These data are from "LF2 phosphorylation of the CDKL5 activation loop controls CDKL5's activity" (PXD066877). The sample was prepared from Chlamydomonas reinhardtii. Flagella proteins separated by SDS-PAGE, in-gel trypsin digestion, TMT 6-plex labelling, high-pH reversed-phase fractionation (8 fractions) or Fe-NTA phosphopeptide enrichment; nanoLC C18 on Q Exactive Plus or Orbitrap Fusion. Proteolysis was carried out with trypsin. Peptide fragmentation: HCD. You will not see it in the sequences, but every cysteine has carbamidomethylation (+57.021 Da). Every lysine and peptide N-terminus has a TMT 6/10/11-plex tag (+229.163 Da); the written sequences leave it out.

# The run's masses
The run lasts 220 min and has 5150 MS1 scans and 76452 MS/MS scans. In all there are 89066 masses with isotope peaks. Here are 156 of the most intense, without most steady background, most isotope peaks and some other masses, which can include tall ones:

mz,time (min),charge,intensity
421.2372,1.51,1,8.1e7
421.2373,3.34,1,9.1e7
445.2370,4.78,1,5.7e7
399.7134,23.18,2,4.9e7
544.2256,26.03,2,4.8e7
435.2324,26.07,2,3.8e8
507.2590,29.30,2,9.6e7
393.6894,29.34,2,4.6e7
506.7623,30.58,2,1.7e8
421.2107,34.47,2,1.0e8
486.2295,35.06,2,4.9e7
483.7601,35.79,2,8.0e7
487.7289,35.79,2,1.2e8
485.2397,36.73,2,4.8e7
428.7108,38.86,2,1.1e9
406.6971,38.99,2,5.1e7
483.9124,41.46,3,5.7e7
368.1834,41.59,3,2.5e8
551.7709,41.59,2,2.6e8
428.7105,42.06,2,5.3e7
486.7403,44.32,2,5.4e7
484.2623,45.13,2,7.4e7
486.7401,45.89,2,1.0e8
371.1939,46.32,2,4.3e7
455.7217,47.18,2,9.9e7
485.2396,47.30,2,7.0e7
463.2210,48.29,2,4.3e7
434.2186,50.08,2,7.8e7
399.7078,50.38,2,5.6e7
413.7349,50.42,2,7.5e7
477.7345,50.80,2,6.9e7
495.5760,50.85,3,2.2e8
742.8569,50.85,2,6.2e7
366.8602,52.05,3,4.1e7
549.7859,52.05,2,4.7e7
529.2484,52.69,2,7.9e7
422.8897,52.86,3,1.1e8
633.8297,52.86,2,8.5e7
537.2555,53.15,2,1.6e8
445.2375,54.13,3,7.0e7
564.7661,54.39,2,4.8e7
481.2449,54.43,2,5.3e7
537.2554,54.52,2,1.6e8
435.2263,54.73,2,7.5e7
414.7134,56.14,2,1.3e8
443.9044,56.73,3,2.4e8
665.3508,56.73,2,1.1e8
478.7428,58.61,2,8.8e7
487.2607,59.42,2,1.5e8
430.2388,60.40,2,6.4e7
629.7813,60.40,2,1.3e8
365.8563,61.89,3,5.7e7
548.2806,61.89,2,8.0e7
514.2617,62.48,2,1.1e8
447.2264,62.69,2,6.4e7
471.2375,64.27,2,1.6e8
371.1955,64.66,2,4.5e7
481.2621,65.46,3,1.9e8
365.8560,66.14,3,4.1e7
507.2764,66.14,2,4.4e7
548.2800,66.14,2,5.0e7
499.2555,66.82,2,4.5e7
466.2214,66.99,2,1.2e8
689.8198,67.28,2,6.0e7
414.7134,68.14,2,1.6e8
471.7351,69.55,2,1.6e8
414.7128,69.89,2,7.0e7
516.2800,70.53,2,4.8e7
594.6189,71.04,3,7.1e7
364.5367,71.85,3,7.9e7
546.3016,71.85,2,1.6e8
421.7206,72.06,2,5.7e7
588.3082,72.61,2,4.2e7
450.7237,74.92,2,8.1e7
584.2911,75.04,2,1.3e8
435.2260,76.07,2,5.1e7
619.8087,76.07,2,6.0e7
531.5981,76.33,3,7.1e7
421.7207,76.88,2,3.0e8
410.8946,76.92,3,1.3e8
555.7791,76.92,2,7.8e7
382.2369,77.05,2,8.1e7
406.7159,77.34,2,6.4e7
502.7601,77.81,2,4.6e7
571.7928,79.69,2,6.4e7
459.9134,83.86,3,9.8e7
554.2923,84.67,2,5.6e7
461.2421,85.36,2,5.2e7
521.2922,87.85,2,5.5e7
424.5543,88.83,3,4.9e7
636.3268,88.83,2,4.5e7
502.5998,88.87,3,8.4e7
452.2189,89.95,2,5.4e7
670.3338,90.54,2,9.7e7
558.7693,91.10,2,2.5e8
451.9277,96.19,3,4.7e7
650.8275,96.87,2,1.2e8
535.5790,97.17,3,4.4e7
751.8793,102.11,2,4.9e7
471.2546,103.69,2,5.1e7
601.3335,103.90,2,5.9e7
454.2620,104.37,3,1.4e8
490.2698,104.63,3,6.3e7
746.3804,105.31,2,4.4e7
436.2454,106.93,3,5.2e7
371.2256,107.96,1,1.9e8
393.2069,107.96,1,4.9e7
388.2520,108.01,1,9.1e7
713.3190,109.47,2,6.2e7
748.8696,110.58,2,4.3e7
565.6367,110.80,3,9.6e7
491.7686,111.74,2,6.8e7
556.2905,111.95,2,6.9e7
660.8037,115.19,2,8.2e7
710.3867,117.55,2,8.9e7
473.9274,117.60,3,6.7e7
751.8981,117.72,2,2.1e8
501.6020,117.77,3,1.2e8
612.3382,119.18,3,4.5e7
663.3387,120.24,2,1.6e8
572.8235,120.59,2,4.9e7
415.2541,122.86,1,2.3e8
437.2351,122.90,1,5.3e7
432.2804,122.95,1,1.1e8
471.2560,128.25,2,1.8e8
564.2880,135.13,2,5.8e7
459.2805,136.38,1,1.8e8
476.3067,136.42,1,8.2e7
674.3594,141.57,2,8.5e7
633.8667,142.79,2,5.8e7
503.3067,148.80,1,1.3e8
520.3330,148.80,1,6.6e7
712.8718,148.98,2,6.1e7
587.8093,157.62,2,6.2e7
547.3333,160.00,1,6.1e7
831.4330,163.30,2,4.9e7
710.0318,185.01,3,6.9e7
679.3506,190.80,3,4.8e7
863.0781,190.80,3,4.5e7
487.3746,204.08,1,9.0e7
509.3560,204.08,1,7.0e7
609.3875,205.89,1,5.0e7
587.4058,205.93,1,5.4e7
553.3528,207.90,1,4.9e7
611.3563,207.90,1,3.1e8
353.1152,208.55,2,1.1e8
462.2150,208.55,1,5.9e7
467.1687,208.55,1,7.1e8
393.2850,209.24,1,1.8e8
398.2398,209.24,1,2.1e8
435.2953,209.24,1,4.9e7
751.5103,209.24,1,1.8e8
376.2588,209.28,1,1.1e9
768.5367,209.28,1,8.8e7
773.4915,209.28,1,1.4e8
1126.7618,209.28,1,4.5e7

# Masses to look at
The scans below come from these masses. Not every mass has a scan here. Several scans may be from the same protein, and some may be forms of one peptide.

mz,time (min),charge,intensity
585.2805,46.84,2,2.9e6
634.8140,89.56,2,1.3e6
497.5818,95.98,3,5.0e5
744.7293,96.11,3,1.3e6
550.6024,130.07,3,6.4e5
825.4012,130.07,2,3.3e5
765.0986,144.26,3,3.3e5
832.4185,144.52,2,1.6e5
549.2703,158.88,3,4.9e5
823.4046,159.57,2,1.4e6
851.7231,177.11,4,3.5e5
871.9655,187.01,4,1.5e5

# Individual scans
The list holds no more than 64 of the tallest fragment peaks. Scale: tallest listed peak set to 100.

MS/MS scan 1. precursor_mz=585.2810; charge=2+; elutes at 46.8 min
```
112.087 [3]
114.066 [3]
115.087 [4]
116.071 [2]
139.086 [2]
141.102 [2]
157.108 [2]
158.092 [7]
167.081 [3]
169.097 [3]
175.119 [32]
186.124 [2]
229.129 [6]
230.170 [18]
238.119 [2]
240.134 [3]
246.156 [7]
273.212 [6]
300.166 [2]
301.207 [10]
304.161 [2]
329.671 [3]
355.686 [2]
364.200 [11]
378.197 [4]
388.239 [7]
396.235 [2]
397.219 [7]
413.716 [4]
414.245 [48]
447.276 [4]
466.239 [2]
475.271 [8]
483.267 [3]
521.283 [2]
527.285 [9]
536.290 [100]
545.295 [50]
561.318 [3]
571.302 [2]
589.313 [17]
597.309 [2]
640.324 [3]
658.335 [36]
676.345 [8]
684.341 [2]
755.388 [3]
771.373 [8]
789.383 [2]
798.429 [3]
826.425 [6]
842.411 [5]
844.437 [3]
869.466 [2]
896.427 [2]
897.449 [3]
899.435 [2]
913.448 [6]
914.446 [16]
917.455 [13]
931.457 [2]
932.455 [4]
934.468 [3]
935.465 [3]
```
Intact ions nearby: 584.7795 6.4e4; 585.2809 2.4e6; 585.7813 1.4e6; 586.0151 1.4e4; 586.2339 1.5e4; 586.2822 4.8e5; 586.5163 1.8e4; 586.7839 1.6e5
Leading candidate: ASSNS[+79.9663]PAAR (confidence 0.99)
Ions assigned:
* 112.087 = immonium R-NH3
* 141.102 = internal PA-CO
* 157.108 = y1-H2O
* 158.092 = y1-NH3
* 169.097 = internal PA
* 175.119 = y1
* 229.129 = y2-NH3
* 230.170 = whole tag
* 240.134 = internal PAA
* 246.156 = y2
* 273.212 = a1
* 300.166 = y3-NH3
* 301.207 = b1
* 388.239 = b2
* 396.235 = y4-H2O
* 397.219 = y4-NH3
* 414.245 = y4
* 447.276 = a3
* 475.271 = b3
* 483.267 = y5-H3PO4
* 536.290 = precursor-H3PO4++
* 561.318 = a4
* 571.302 = b4-H2O
* 589.313 = b4
* 597.309 = y6-H3PO4
* 658.335 = b5-H3PO4
* 684.341 = y7-H3PO4
* 755.388 = b6-H3PO4
* 771.373 = y8-H3PO4
* 826.425 = b7-H3PO4

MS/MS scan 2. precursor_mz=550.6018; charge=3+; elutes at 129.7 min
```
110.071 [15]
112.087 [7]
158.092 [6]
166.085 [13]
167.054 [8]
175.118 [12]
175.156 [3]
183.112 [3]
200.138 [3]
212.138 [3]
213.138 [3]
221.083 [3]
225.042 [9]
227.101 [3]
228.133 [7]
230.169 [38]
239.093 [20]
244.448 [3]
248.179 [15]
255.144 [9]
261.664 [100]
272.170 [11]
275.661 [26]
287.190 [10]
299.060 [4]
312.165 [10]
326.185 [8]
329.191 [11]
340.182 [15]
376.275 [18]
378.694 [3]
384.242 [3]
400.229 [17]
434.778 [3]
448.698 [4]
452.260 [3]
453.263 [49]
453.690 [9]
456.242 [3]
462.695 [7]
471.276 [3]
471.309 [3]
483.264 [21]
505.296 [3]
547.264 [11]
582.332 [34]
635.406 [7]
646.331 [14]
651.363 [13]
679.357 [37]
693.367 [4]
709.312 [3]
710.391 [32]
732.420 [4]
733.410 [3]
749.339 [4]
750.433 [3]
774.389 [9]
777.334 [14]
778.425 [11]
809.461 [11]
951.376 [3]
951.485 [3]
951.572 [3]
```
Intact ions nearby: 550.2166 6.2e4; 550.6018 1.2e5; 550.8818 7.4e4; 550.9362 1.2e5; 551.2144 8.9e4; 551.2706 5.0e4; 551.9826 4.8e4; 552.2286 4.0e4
Leading candidate: GPS[+79.9663]PEVQVM[+15.9949]AGPR (confidence 0.99)
Ions assigned:
* 112.087 = immonium R-NH3
* 158.092 = y1-NH3
* 175.118 = y1
* 230.169 = whole tag
* 255.144 = y2-NH3
* 272.170 = y2
* 287.190 = b1
* 312.165 = y3-NH3
* 329.191 = y3
* 384.242 = b2
* 400.229 = y4
* 453.263 = b3-H3PO4
* 456.242 = internal EVQV
* 483.264 = y5-CH4SO
* 547.264 = y5
* 582.332 = y6-CH4SO
* 646.331 = y6
* 679.357 = b5-H3PO4
* 710.391 = y7-CH4SO
* 749.339 = a5
* 774.389 = y7
* 777.334 = b5
* 778.425 = b6-H3PO4
* 809.461 = y8-CH4SO

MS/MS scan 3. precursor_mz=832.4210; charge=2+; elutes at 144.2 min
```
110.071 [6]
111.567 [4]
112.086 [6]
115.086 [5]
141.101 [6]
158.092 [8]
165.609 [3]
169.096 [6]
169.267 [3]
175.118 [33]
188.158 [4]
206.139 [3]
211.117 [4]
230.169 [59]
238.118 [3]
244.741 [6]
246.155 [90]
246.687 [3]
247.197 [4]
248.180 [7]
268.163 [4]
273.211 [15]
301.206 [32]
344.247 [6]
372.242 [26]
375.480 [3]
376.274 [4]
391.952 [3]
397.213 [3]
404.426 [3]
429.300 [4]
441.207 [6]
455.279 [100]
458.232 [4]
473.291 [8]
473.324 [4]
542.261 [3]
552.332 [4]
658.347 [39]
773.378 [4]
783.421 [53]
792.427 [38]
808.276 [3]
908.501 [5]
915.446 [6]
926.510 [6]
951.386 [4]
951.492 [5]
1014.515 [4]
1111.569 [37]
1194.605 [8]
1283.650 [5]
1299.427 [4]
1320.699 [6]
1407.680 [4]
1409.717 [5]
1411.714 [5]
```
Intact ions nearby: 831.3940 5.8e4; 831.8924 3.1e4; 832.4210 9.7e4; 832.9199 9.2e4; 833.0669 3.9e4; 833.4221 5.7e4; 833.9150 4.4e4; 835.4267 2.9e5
Leading candidate: AAT[+79.9663]PVAADISPDAR (confidence 0.99)
Ions assigned:
* 112.086 = immonium R-NH3
* 158.092 = y1-NH3
* 175.118 = y1
* 230.169 = whole tag
* 246.155 = y2
* 268.163 = internal PVA
* 273.211 = a1
* 301.206 = b1
* 344.247 = a2
* 372.242 = b2
* 441.207 = y4-NH3
* 455.279 = b3-H3PO4
* 458.232 = y4
* 552.332 = b4-H3PO4
* 658.347 = y6
* 773.378 = y7
* 783.421 = precursor-H3PO4++
* 908.501 = b8-H3PO4
* 915.446 = y9
* 1014.515 = y10
* 1111.569 = y11
* 1194.605 = y12-H3PO4
* 1320.699 = b12-H3PO4

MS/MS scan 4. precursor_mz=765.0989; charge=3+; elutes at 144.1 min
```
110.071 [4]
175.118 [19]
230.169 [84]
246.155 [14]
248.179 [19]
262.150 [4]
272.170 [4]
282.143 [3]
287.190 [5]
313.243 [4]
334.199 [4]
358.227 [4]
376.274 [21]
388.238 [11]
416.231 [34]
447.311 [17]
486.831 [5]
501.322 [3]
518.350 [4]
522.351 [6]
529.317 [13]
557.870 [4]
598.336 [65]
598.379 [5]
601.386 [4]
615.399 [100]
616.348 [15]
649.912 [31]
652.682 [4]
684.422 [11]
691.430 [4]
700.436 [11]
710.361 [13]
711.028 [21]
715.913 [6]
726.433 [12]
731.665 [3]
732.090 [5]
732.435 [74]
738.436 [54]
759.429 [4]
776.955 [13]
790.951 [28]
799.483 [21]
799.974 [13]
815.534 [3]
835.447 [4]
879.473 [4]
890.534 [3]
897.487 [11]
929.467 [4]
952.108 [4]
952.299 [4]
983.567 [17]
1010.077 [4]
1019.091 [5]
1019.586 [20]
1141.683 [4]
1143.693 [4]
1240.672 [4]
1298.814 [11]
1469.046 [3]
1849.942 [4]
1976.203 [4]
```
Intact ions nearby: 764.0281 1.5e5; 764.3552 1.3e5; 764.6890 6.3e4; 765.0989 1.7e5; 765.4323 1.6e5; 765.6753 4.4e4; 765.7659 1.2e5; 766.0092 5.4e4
Leading candidate: no peptide assigned

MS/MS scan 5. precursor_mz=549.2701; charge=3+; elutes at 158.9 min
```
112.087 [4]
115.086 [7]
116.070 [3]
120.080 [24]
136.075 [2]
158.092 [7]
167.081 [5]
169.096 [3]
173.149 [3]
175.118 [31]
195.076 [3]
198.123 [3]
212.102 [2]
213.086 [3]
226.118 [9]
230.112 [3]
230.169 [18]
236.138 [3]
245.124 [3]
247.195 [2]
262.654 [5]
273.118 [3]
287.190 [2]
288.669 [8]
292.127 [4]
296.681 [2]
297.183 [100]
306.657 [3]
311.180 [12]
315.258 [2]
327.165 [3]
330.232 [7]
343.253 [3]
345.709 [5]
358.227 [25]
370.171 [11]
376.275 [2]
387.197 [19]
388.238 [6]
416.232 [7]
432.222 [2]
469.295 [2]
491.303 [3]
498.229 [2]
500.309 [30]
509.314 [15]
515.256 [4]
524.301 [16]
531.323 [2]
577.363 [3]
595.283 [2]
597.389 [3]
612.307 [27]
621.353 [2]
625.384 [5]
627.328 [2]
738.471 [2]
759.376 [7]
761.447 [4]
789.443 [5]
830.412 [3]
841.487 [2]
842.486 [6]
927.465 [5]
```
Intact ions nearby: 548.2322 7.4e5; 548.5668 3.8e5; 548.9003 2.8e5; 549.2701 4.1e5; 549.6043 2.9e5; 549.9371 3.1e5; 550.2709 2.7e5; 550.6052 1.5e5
Leading candidate: QPS[+79.9663]PPAFPQPDR (confidence 0.99)
Ions assigned:
* 112.087 = immonium R-NH3
* 120.080 = immonium F
* 158.092 = y1-NH3
* 175.118 = y1
* 230.169 = whole tag
* 273.118 = y2-NH3
* 306.657 = y5++
* 330.232 = a1
* 358.227 = b1
* 370.171 = y3-NH3
* 387.197 = y3
* 498.229 = y4-NH3
* 515.256 = y4
* 524.301 = b3-H3PO4
* 595.283 = y5-NH3
* 612.307 = y5
* 621.353 = b4-H3PO4
* 759.376 = y6
* 789.443 = b6-H3PO4
* 830.412 = y7
* 927.465 = y8

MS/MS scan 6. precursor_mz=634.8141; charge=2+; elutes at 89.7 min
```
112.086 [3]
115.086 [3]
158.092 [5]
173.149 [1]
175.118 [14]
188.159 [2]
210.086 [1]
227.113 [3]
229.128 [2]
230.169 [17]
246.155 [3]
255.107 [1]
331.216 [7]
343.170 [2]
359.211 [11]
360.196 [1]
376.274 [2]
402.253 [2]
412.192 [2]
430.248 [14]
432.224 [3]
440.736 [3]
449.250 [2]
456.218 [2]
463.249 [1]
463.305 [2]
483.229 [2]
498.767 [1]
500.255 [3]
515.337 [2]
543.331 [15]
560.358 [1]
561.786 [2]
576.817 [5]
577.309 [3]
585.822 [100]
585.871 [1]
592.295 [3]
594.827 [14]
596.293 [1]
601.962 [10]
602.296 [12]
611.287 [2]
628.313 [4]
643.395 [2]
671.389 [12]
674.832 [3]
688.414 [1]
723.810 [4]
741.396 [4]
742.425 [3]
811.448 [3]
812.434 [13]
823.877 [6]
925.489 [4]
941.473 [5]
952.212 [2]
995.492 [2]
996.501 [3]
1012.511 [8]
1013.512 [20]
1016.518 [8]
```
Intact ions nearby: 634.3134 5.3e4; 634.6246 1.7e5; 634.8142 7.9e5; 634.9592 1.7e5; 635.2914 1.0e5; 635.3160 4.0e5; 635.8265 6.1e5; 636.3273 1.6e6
Leading candidate: EALQAS[+79.9663]NAR (confidence 0.99)
Ions assigned:
* 112.086 = immonium R-NH3
* 158.092 = y1-NH3
* 175.118 = y1
* 229.128 = y2-NH3
* 230.169 = whole tag
* 246.155 = y2
* 331.216 = a1
* 343.170 = y3-NH3
* 359.211 = b1
* 360.196 = y3
* 402.253 = a2
* 430.248 = b2
* 500.255 = y5-H3PO4
* 515.337 = a3
* 543.331 = b3
* 585.822 = precursor-H3PO4++
* 628.313 = y6-H3PO4
* 643.395 = a4
* 671.389 = b4
* 741.396 = y7-H3PO4
* 742.425 = b5
* 811.448 = b6-H3PO4
* 812.434 = y8-H3PO4
* 925.489 = b7-H3PO4

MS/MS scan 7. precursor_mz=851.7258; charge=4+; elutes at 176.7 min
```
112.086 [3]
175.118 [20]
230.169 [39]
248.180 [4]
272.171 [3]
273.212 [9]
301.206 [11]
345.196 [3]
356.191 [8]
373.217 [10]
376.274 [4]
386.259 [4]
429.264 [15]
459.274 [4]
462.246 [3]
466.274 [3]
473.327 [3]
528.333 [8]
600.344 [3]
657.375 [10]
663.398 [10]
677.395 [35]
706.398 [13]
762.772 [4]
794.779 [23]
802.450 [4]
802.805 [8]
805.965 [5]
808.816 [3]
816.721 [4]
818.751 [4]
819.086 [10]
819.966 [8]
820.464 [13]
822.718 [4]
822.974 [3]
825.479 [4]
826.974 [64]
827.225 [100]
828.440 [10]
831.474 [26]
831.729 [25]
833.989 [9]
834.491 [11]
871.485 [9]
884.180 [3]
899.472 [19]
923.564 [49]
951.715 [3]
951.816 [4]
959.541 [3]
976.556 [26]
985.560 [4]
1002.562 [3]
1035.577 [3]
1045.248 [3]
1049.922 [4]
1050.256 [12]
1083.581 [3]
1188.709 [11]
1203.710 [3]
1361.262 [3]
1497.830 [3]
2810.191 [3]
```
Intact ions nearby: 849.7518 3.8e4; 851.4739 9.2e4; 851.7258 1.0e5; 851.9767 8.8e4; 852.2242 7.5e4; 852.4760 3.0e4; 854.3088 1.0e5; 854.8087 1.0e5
Leading candidate: AQVEGGGAPKPSTPPAGRPVS[+79.9663]PLLQVPTR via the M+1 peak (confidence 0.90)
Ions assigned:
* 112.086 = immonium R-NH3
* 175.118 = y1
* 230.169 = whole tag
* 273.212 = a1
* 301.206 = b1
* 356.191 = y3-NH3
* 373.217 = y3
* 429.264 = b2
* 528.333 = b3
* 600.344 = y5
* 657.375 = b4
* 677.395 = b10++
* 706.398 = b18+++
* 819.966 = b13++
* 820.464 = b13++ isotope
* 826.974 = precursor-H3PO4++++
* 827.225 = precursor-H3PO4++++ isotope
* 828.440 = b7
* 833.989 = y16-H3PO4++
* 834.491 = y16-H3PO4++ isotope
* 871.485 = a8
* 899.472 = b8
* 923.564 = y8
* 976.556 = y19-H3PO4++
* 1188.709 = y11-H3PO4
* 1203.710 = y21-H3PO4++

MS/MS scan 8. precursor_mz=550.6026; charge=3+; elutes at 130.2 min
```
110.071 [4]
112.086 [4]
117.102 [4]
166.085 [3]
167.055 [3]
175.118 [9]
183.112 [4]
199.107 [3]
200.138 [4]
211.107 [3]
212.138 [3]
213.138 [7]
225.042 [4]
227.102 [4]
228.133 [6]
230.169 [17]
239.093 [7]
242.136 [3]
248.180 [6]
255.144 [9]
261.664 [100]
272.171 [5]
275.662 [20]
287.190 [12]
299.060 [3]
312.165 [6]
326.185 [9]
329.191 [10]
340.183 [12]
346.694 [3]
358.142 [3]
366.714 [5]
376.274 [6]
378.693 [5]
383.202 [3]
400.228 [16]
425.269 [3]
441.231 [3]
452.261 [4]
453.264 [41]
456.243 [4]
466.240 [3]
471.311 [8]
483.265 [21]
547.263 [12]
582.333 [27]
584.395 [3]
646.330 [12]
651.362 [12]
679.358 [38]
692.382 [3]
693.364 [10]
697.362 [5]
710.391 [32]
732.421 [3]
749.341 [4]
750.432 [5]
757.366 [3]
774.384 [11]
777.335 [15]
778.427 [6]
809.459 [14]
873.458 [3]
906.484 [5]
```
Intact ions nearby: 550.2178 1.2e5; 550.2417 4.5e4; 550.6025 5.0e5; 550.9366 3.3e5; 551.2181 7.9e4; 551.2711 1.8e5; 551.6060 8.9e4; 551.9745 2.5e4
The same precursor as scan 2. Shared peaks include that scan's b5, y1, y2, y3, y4, y5, y6 and y7.
Leading candidate: GPS[+79.9663]PEVQVM[+15.9949]AGPR (confidence 0.99)
Ions assigned:
* 112.086 = immonium R-NH3
* 175.118 = y1
* 230.169 = whole tag
* 255.144 = y2-NH3
* 272.171 = y2
* 287.190 = b1
* 312.165 = y3-NH3
* 329.191 = y3
* 383.202 = y4-NH3
* 400.228 = y4
* 453.264 = b3-H3PO4
* 456.243 = internal EVQV
* 483.265 = y5-CH4SO
* 547.263 = y5
* 582.333 = y6-CH4SO
* 646.330 = y6
* 679.358 = b5-H3PO4
* 710.391 = y7-CH4SO
* 749.341 = a5
* 757.366 = y7-NH3
* 774.384 = y7
* 777.335 = b5
* 778.427 = b6-H3PO4
* 809.459 = y8-CH4SO
* 873.458 = y8
* 906.484 = b7-H3PO4

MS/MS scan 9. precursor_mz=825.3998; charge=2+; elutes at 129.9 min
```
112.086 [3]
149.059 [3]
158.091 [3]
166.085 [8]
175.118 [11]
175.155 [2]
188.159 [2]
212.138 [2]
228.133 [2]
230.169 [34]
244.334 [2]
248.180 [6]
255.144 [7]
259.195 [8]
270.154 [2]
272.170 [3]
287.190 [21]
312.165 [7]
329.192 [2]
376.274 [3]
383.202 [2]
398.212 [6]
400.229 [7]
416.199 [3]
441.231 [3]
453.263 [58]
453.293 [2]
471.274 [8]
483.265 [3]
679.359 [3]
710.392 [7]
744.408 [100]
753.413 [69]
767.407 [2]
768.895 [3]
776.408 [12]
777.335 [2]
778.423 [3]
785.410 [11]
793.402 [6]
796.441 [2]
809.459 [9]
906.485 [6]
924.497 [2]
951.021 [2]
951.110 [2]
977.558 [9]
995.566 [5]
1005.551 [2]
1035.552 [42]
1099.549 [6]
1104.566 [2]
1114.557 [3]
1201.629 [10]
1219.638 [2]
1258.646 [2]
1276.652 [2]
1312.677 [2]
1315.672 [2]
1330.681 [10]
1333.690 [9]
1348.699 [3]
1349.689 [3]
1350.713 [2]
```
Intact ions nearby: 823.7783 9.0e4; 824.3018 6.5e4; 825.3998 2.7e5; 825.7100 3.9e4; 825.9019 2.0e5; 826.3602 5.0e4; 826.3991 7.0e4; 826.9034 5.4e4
Same neutral mass as scan 8, in a different charge state and at about the same time. Recurring here: that scan's b1, b5, y1, y2, y3 and y4.
Leading candidate: GPS[+79.9663]PEVQVM[+15.9949]AGPR (confidence 0.99)
Ions assigned:
* 112.086 = immonium R-NH3
* 158.091 = y1-NH3
* 175.118 = y1
* 230.169 = whole tag
* 255.144 = y2-NH3
* 259.195 = a1
* 272.170 = y2
* 287.190 = b1
* 312.165 = y3-NH3
* 329.192 = y3
* 383.202 = y4-NH3
* 400.229 = y4
* 453.263 = b3-H3PO4
* 483.265 = y5-CH4SO
* 679.359 = b5-H3PO4
* 710.392 = y7-CH4SO
* 776.408 = precursor-H3PO4++
* 777.335 = b5
* 778.423 = b6-H3PO4
* 793.402 = precursor-CH4SO++
* 809.459 = y8-CH4SO
* 906.485 = b7-H3PO4
* 1005.551 = b8-H3PO4
* 1035.552 = y10-CH4SO
* 1099.549 = y10

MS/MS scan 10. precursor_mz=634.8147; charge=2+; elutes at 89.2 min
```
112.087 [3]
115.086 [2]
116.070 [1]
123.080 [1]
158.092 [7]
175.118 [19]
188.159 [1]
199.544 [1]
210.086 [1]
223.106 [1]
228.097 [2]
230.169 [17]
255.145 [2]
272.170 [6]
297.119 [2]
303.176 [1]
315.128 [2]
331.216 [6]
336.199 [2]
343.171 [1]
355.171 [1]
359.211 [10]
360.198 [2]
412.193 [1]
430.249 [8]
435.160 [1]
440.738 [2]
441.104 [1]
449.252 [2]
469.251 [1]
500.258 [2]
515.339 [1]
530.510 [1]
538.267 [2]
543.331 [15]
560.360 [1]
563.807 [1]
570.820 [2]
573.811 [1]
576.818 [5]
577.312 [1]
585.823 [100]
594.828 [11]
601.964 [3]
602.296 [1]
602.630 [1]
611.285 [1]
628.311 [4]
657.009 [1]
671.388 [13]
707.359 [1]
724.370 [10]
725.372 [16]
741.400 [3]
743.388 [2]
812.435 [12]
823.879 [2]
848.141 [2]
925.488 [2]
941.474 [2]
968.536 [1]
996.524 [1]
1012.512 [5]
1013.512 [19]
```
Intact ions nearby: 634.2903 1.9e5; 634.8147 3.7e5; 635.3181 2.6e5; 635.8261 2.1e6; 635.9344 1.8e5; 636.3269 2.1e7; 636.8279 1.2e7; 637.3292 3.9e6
Same precursor as scan 6. Shared peaks include scan 6's b1, b2, b3, b4, y1 and y3.
Leading candidate: EALQAS[+79.9663]NAR (confidence 0.99)
Ions assigned:
* 112.087 = immonium R-NH3
* 158.092 = y1-NH3
* 175.118 = y1
* 230.169 = whole tag
* 331.216 = a1
* 343.171 = y3-NH3
* 359.211 = b1
* 360.198 = y3
* 430.249 = b2
* 500.258 = y5-H3PO4
* 515.339 = a3
* 543.331 = b3
* 585.823 = precursor-H3PO4++
* 628.311 = y6-H3PO4
* 671.388 = b4
* 741.400 = y7-H3PO4
* 812.435 = y8-H3PO4
* 925.488 = b7-H3PO4
* 996.524 = b8-H3PO4

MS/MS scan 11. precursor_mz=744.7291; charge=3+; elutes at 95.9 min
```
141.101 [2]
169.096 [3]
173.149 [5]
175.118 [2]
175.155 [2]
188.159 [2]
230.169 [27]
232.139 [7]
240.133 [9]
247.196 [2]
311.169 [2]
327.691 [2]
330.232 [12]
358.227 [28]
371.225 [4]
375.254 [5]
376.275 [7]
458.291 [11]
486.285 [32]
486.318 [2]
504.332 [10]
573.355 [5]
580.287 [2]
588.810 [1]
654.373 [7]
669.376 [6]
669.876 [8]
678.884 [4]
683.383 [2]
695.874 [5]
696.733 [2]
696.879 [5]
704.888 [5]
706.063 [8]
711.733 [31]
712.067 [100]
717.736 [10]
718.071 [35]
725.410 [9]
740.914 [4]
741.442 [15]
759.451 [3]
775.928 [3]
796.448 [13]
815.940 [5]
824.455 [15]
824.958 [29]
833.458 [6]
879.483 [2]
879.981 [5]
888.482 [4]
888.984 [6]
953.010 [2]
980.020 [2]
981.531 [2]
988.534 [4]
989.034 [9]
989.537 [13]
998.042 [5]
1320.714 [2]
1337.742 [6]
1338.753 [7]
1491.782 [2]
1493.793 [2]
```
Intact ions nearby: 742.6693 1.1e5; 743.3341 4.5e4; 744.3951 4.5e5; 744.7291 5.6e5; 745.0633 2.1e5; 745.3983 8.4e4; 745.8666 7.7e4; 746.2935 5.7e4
Leading candidate: QQPAAAPAAGGSRPAS[+79.9663]GAK via the M+1 peak (confidence 0.98)
Ions assigned:
* 230.169 = whole tag
* 240.133 = internal PAA
* 311.169 = internal PAAA
* 330.232 = a1
* 358.227 = b1
* 371.225 = y6-H3PO4++
* 376.275 = y1
* 458.291 = a2
* 486.285 = b2
* 486.318 = y3-H2O
* 504.332 = y3
* 573.355 = y4-H3PO4
* 654.373 = b4
* 669.376 = y13-H3PO4++
* 669.876 = y13-H3PO4++ isotope
* 696.879 = b13++
* 704.888 = y14-H3PO4++
* 711.733 = precursor-H3PO4+++
* 712.067 = precursor-H3PO4+++ isotope
* 725.410 = b5
* 741.442 = y6-H3PO4
* 775.928 = y16-H3PO4++
* 796.448 = b6
* 824.455 = y17-H3PO4++
* 824.958 = y17-H3PO4++ isotope
* 888.482 = y18-H3PO4++
* 888.984 = y18-H3PO4++ isotope
* 1337.742 = y13-H3PO4
* 1338.753 = y13-H3PO4 isotope

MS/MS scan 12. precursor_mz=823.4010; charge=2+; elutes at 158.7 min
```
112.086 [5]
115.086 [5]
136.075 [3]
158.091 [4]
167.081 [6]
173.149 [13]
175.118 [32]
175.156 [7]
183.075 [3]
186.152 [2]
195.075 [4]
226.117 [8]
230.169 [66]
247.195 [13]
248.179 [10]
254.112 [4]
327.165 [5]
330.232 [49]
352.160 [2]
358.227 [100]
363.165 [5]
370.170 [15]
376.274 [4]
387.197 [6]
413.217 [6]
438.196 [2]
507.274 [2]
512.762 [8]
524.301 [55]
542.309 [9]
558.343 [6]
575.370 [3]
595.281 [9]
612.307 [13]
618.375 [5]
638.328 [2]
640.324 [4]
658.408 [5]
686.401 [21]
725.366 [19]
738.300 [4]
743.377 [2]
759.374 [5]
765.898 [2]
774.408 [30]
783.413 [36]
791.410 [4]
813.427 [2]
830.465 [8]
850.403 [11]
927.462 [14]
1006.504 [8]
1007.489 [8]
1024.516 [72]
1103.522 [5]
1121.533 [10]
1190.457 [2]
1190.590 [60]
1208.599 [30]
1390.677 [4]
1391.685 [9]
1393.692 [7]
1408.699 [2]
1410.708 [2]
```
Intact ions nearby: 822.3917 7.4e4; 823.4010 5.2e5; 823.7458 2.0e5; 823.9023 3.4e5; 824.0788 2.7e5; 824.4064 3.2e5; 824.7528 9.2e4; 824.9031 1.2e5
The same neutral mass as scan 5, at another charge and at about the same time. Recurring here: that scan's b1, y1, y3, y5, y6 and y8.
Leading candidate: QPS[+79.9663]PPAFPQPDR (confidence 0.99)
Ions assigned:
* 112.086 = immonium R-NH3
* 158.091 = y1-NH3
* 175.118 = y1
* 226.117 = internal PQ
* 230.169 = whole tag
* 330.232 = a1
* 358.227 = b1
* 370.170 = y3-NH3
* 387.197 = y3
* 413.217 = internal PPAF
* 438.196 = internal PQPD
* 512.762 = y9++
* 524.301 = b3-H3PO4
* 595.281 = y5-NH3
* 612.307 = y5
* 638.328 = internal PPAFPQ
* 759.374 = y6
* 774.408 = precursor-H3PO4++
* 927.462 = y8
* 1006.504 = y9-H2O
* 1007.489 = y9-NH3
* 1024.516 = y9
* 1190.590 = y11-H3PO4

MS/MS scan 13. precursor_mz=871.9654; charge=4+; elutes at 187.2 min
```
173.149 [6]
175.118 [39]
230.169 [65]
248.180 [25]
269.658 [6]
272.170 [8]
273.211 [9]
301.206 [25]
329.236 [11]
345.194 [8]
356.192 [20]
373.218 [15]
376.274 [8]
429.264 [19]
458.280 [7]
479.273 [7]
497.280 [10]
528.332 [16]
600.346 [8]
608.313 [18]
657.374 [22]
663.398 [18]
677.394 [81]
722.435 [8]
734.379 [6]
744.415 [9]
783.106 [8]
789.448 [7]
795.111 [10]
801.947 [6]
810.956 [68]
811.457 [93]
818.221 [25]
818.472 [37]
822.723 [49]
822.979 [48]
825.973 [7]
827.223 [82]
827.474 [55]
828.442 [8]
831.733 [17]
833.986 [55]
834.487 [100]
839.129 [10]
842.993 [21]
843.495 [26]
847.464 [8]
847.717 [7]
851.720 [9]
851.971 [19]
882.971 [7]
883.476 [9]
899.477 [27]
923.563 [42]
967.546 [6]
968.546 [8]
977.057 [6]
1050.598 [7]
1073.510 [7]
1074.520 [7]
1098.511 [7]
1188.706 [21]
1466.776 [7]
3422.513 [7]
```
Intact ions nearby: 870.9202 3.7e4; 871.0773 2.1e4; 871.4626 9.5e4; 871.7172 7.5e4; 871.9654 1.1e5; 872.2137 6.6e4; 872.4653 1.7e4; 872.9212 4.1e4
Leading candidate: AQVEGGGAPKPST[+79.9663]PPAGRPVS[+79.9663]PLLQVPTR via the M+2 peak (confidence 0.75) / AQVEGGGAPKPS[+79.9663]TPPAGRPVS[+79.9663]PLLQVPTR via the M+2 peak (confidence 0.15)
The peaks do not settle the modification site.
Ions assigned under the best match:
* 175.118 = y1
* 230.169 = whole tag
* 273.211 = a1
* 301.206 = b1
* 356.192 = y3-NH3
* 373.218 = y3
* 429.264 = b2
* 479.273 = internal PPAGR
* 528.332 = b3
* 600.346 = y5
* 657.374 = b4
* 677.394 = b10++
* 810.956 = b13-H3PO4++
* 811.457 = b13-H3PO4++ isotope
* 828.442 = b7
* 833.986 = y16-H3PO4++
* 834.487 = y16-H3PO4++ isotope
* 882.971 = y16++
* 883.476 = y16++ isotope
* 899.477 = b8
* 923.563 = y8
* 1188.706 = y11-H3PO4

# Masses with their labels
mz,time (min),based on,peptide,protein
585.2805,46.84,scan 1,ASSNS[+79.9663]PAAR,non-specific serine/threonine protein kinase (A0A2K3E4Q7)
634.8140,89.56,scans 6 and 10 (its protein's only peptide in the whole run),EALQAS[+79.9663]NAR,Uncharacterized protein (A0A2K3DZF1) (rests on one peptide)
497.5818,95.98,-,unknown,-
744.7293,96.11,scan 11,QQPAAAPAAGGSRPAS[+79.9663]GAK via the M+1 peak,non-specific serine/threonine protein kinase (A0A2K3E4Q7)
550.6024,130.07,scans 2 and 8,GPS[+79.9663]PEVQVM[+15.9949]AGPR,non-specific serine/threonine protein kinase (A0A2K3E4Q7)
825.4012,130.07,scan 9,GPS[+79.9663]PEVQVM[+15.9949]AGPR,non-specific serine/threonine protein kinase (A0A2K3E4Q7)
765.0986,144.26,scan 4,unknown,-
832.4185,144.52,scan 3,AAT[+79.9663]PVAADISPDAR,non-specific serine/threonine protein kinase (A0A2K3E4Q7)
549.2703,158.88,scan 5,QPS[+79.9663]PPAFPQPDR,Kinesin motor domain-containing protein (A0A2K3DC11)
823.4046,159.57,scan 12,QPS[+79.9663]PPAFPQPDR,Kinesin motor domain-containing protein (A0A2K3DC11)
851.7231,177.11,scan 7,AQVEGGGAPKPSTPPAGRPVS[+79.9663]PLLQVPTR via the M+1 peak,non-specific serine/threonine protein kinase (A0A2K3E4Q7)
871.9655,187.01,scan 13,AQVEGGGAPKPST[+79.9663]PPAGRPVS[+79.9663]PLLQVPTR via the M+2 peak (site uncertain),non-specific serine/threonine protein kinase (A0A2K3E4Q7)

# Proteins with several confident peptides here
- Scans 1, 2, 3, 7, 8, 9, 11 and 13: 5 peptides of non-specific serine/threonine protein kinase (CHLRE_01g001800v5, A0A2K3E4Q7). These scans cover residues 361-369, 586-598, 686-718 and 734-762 of its 1003 residues.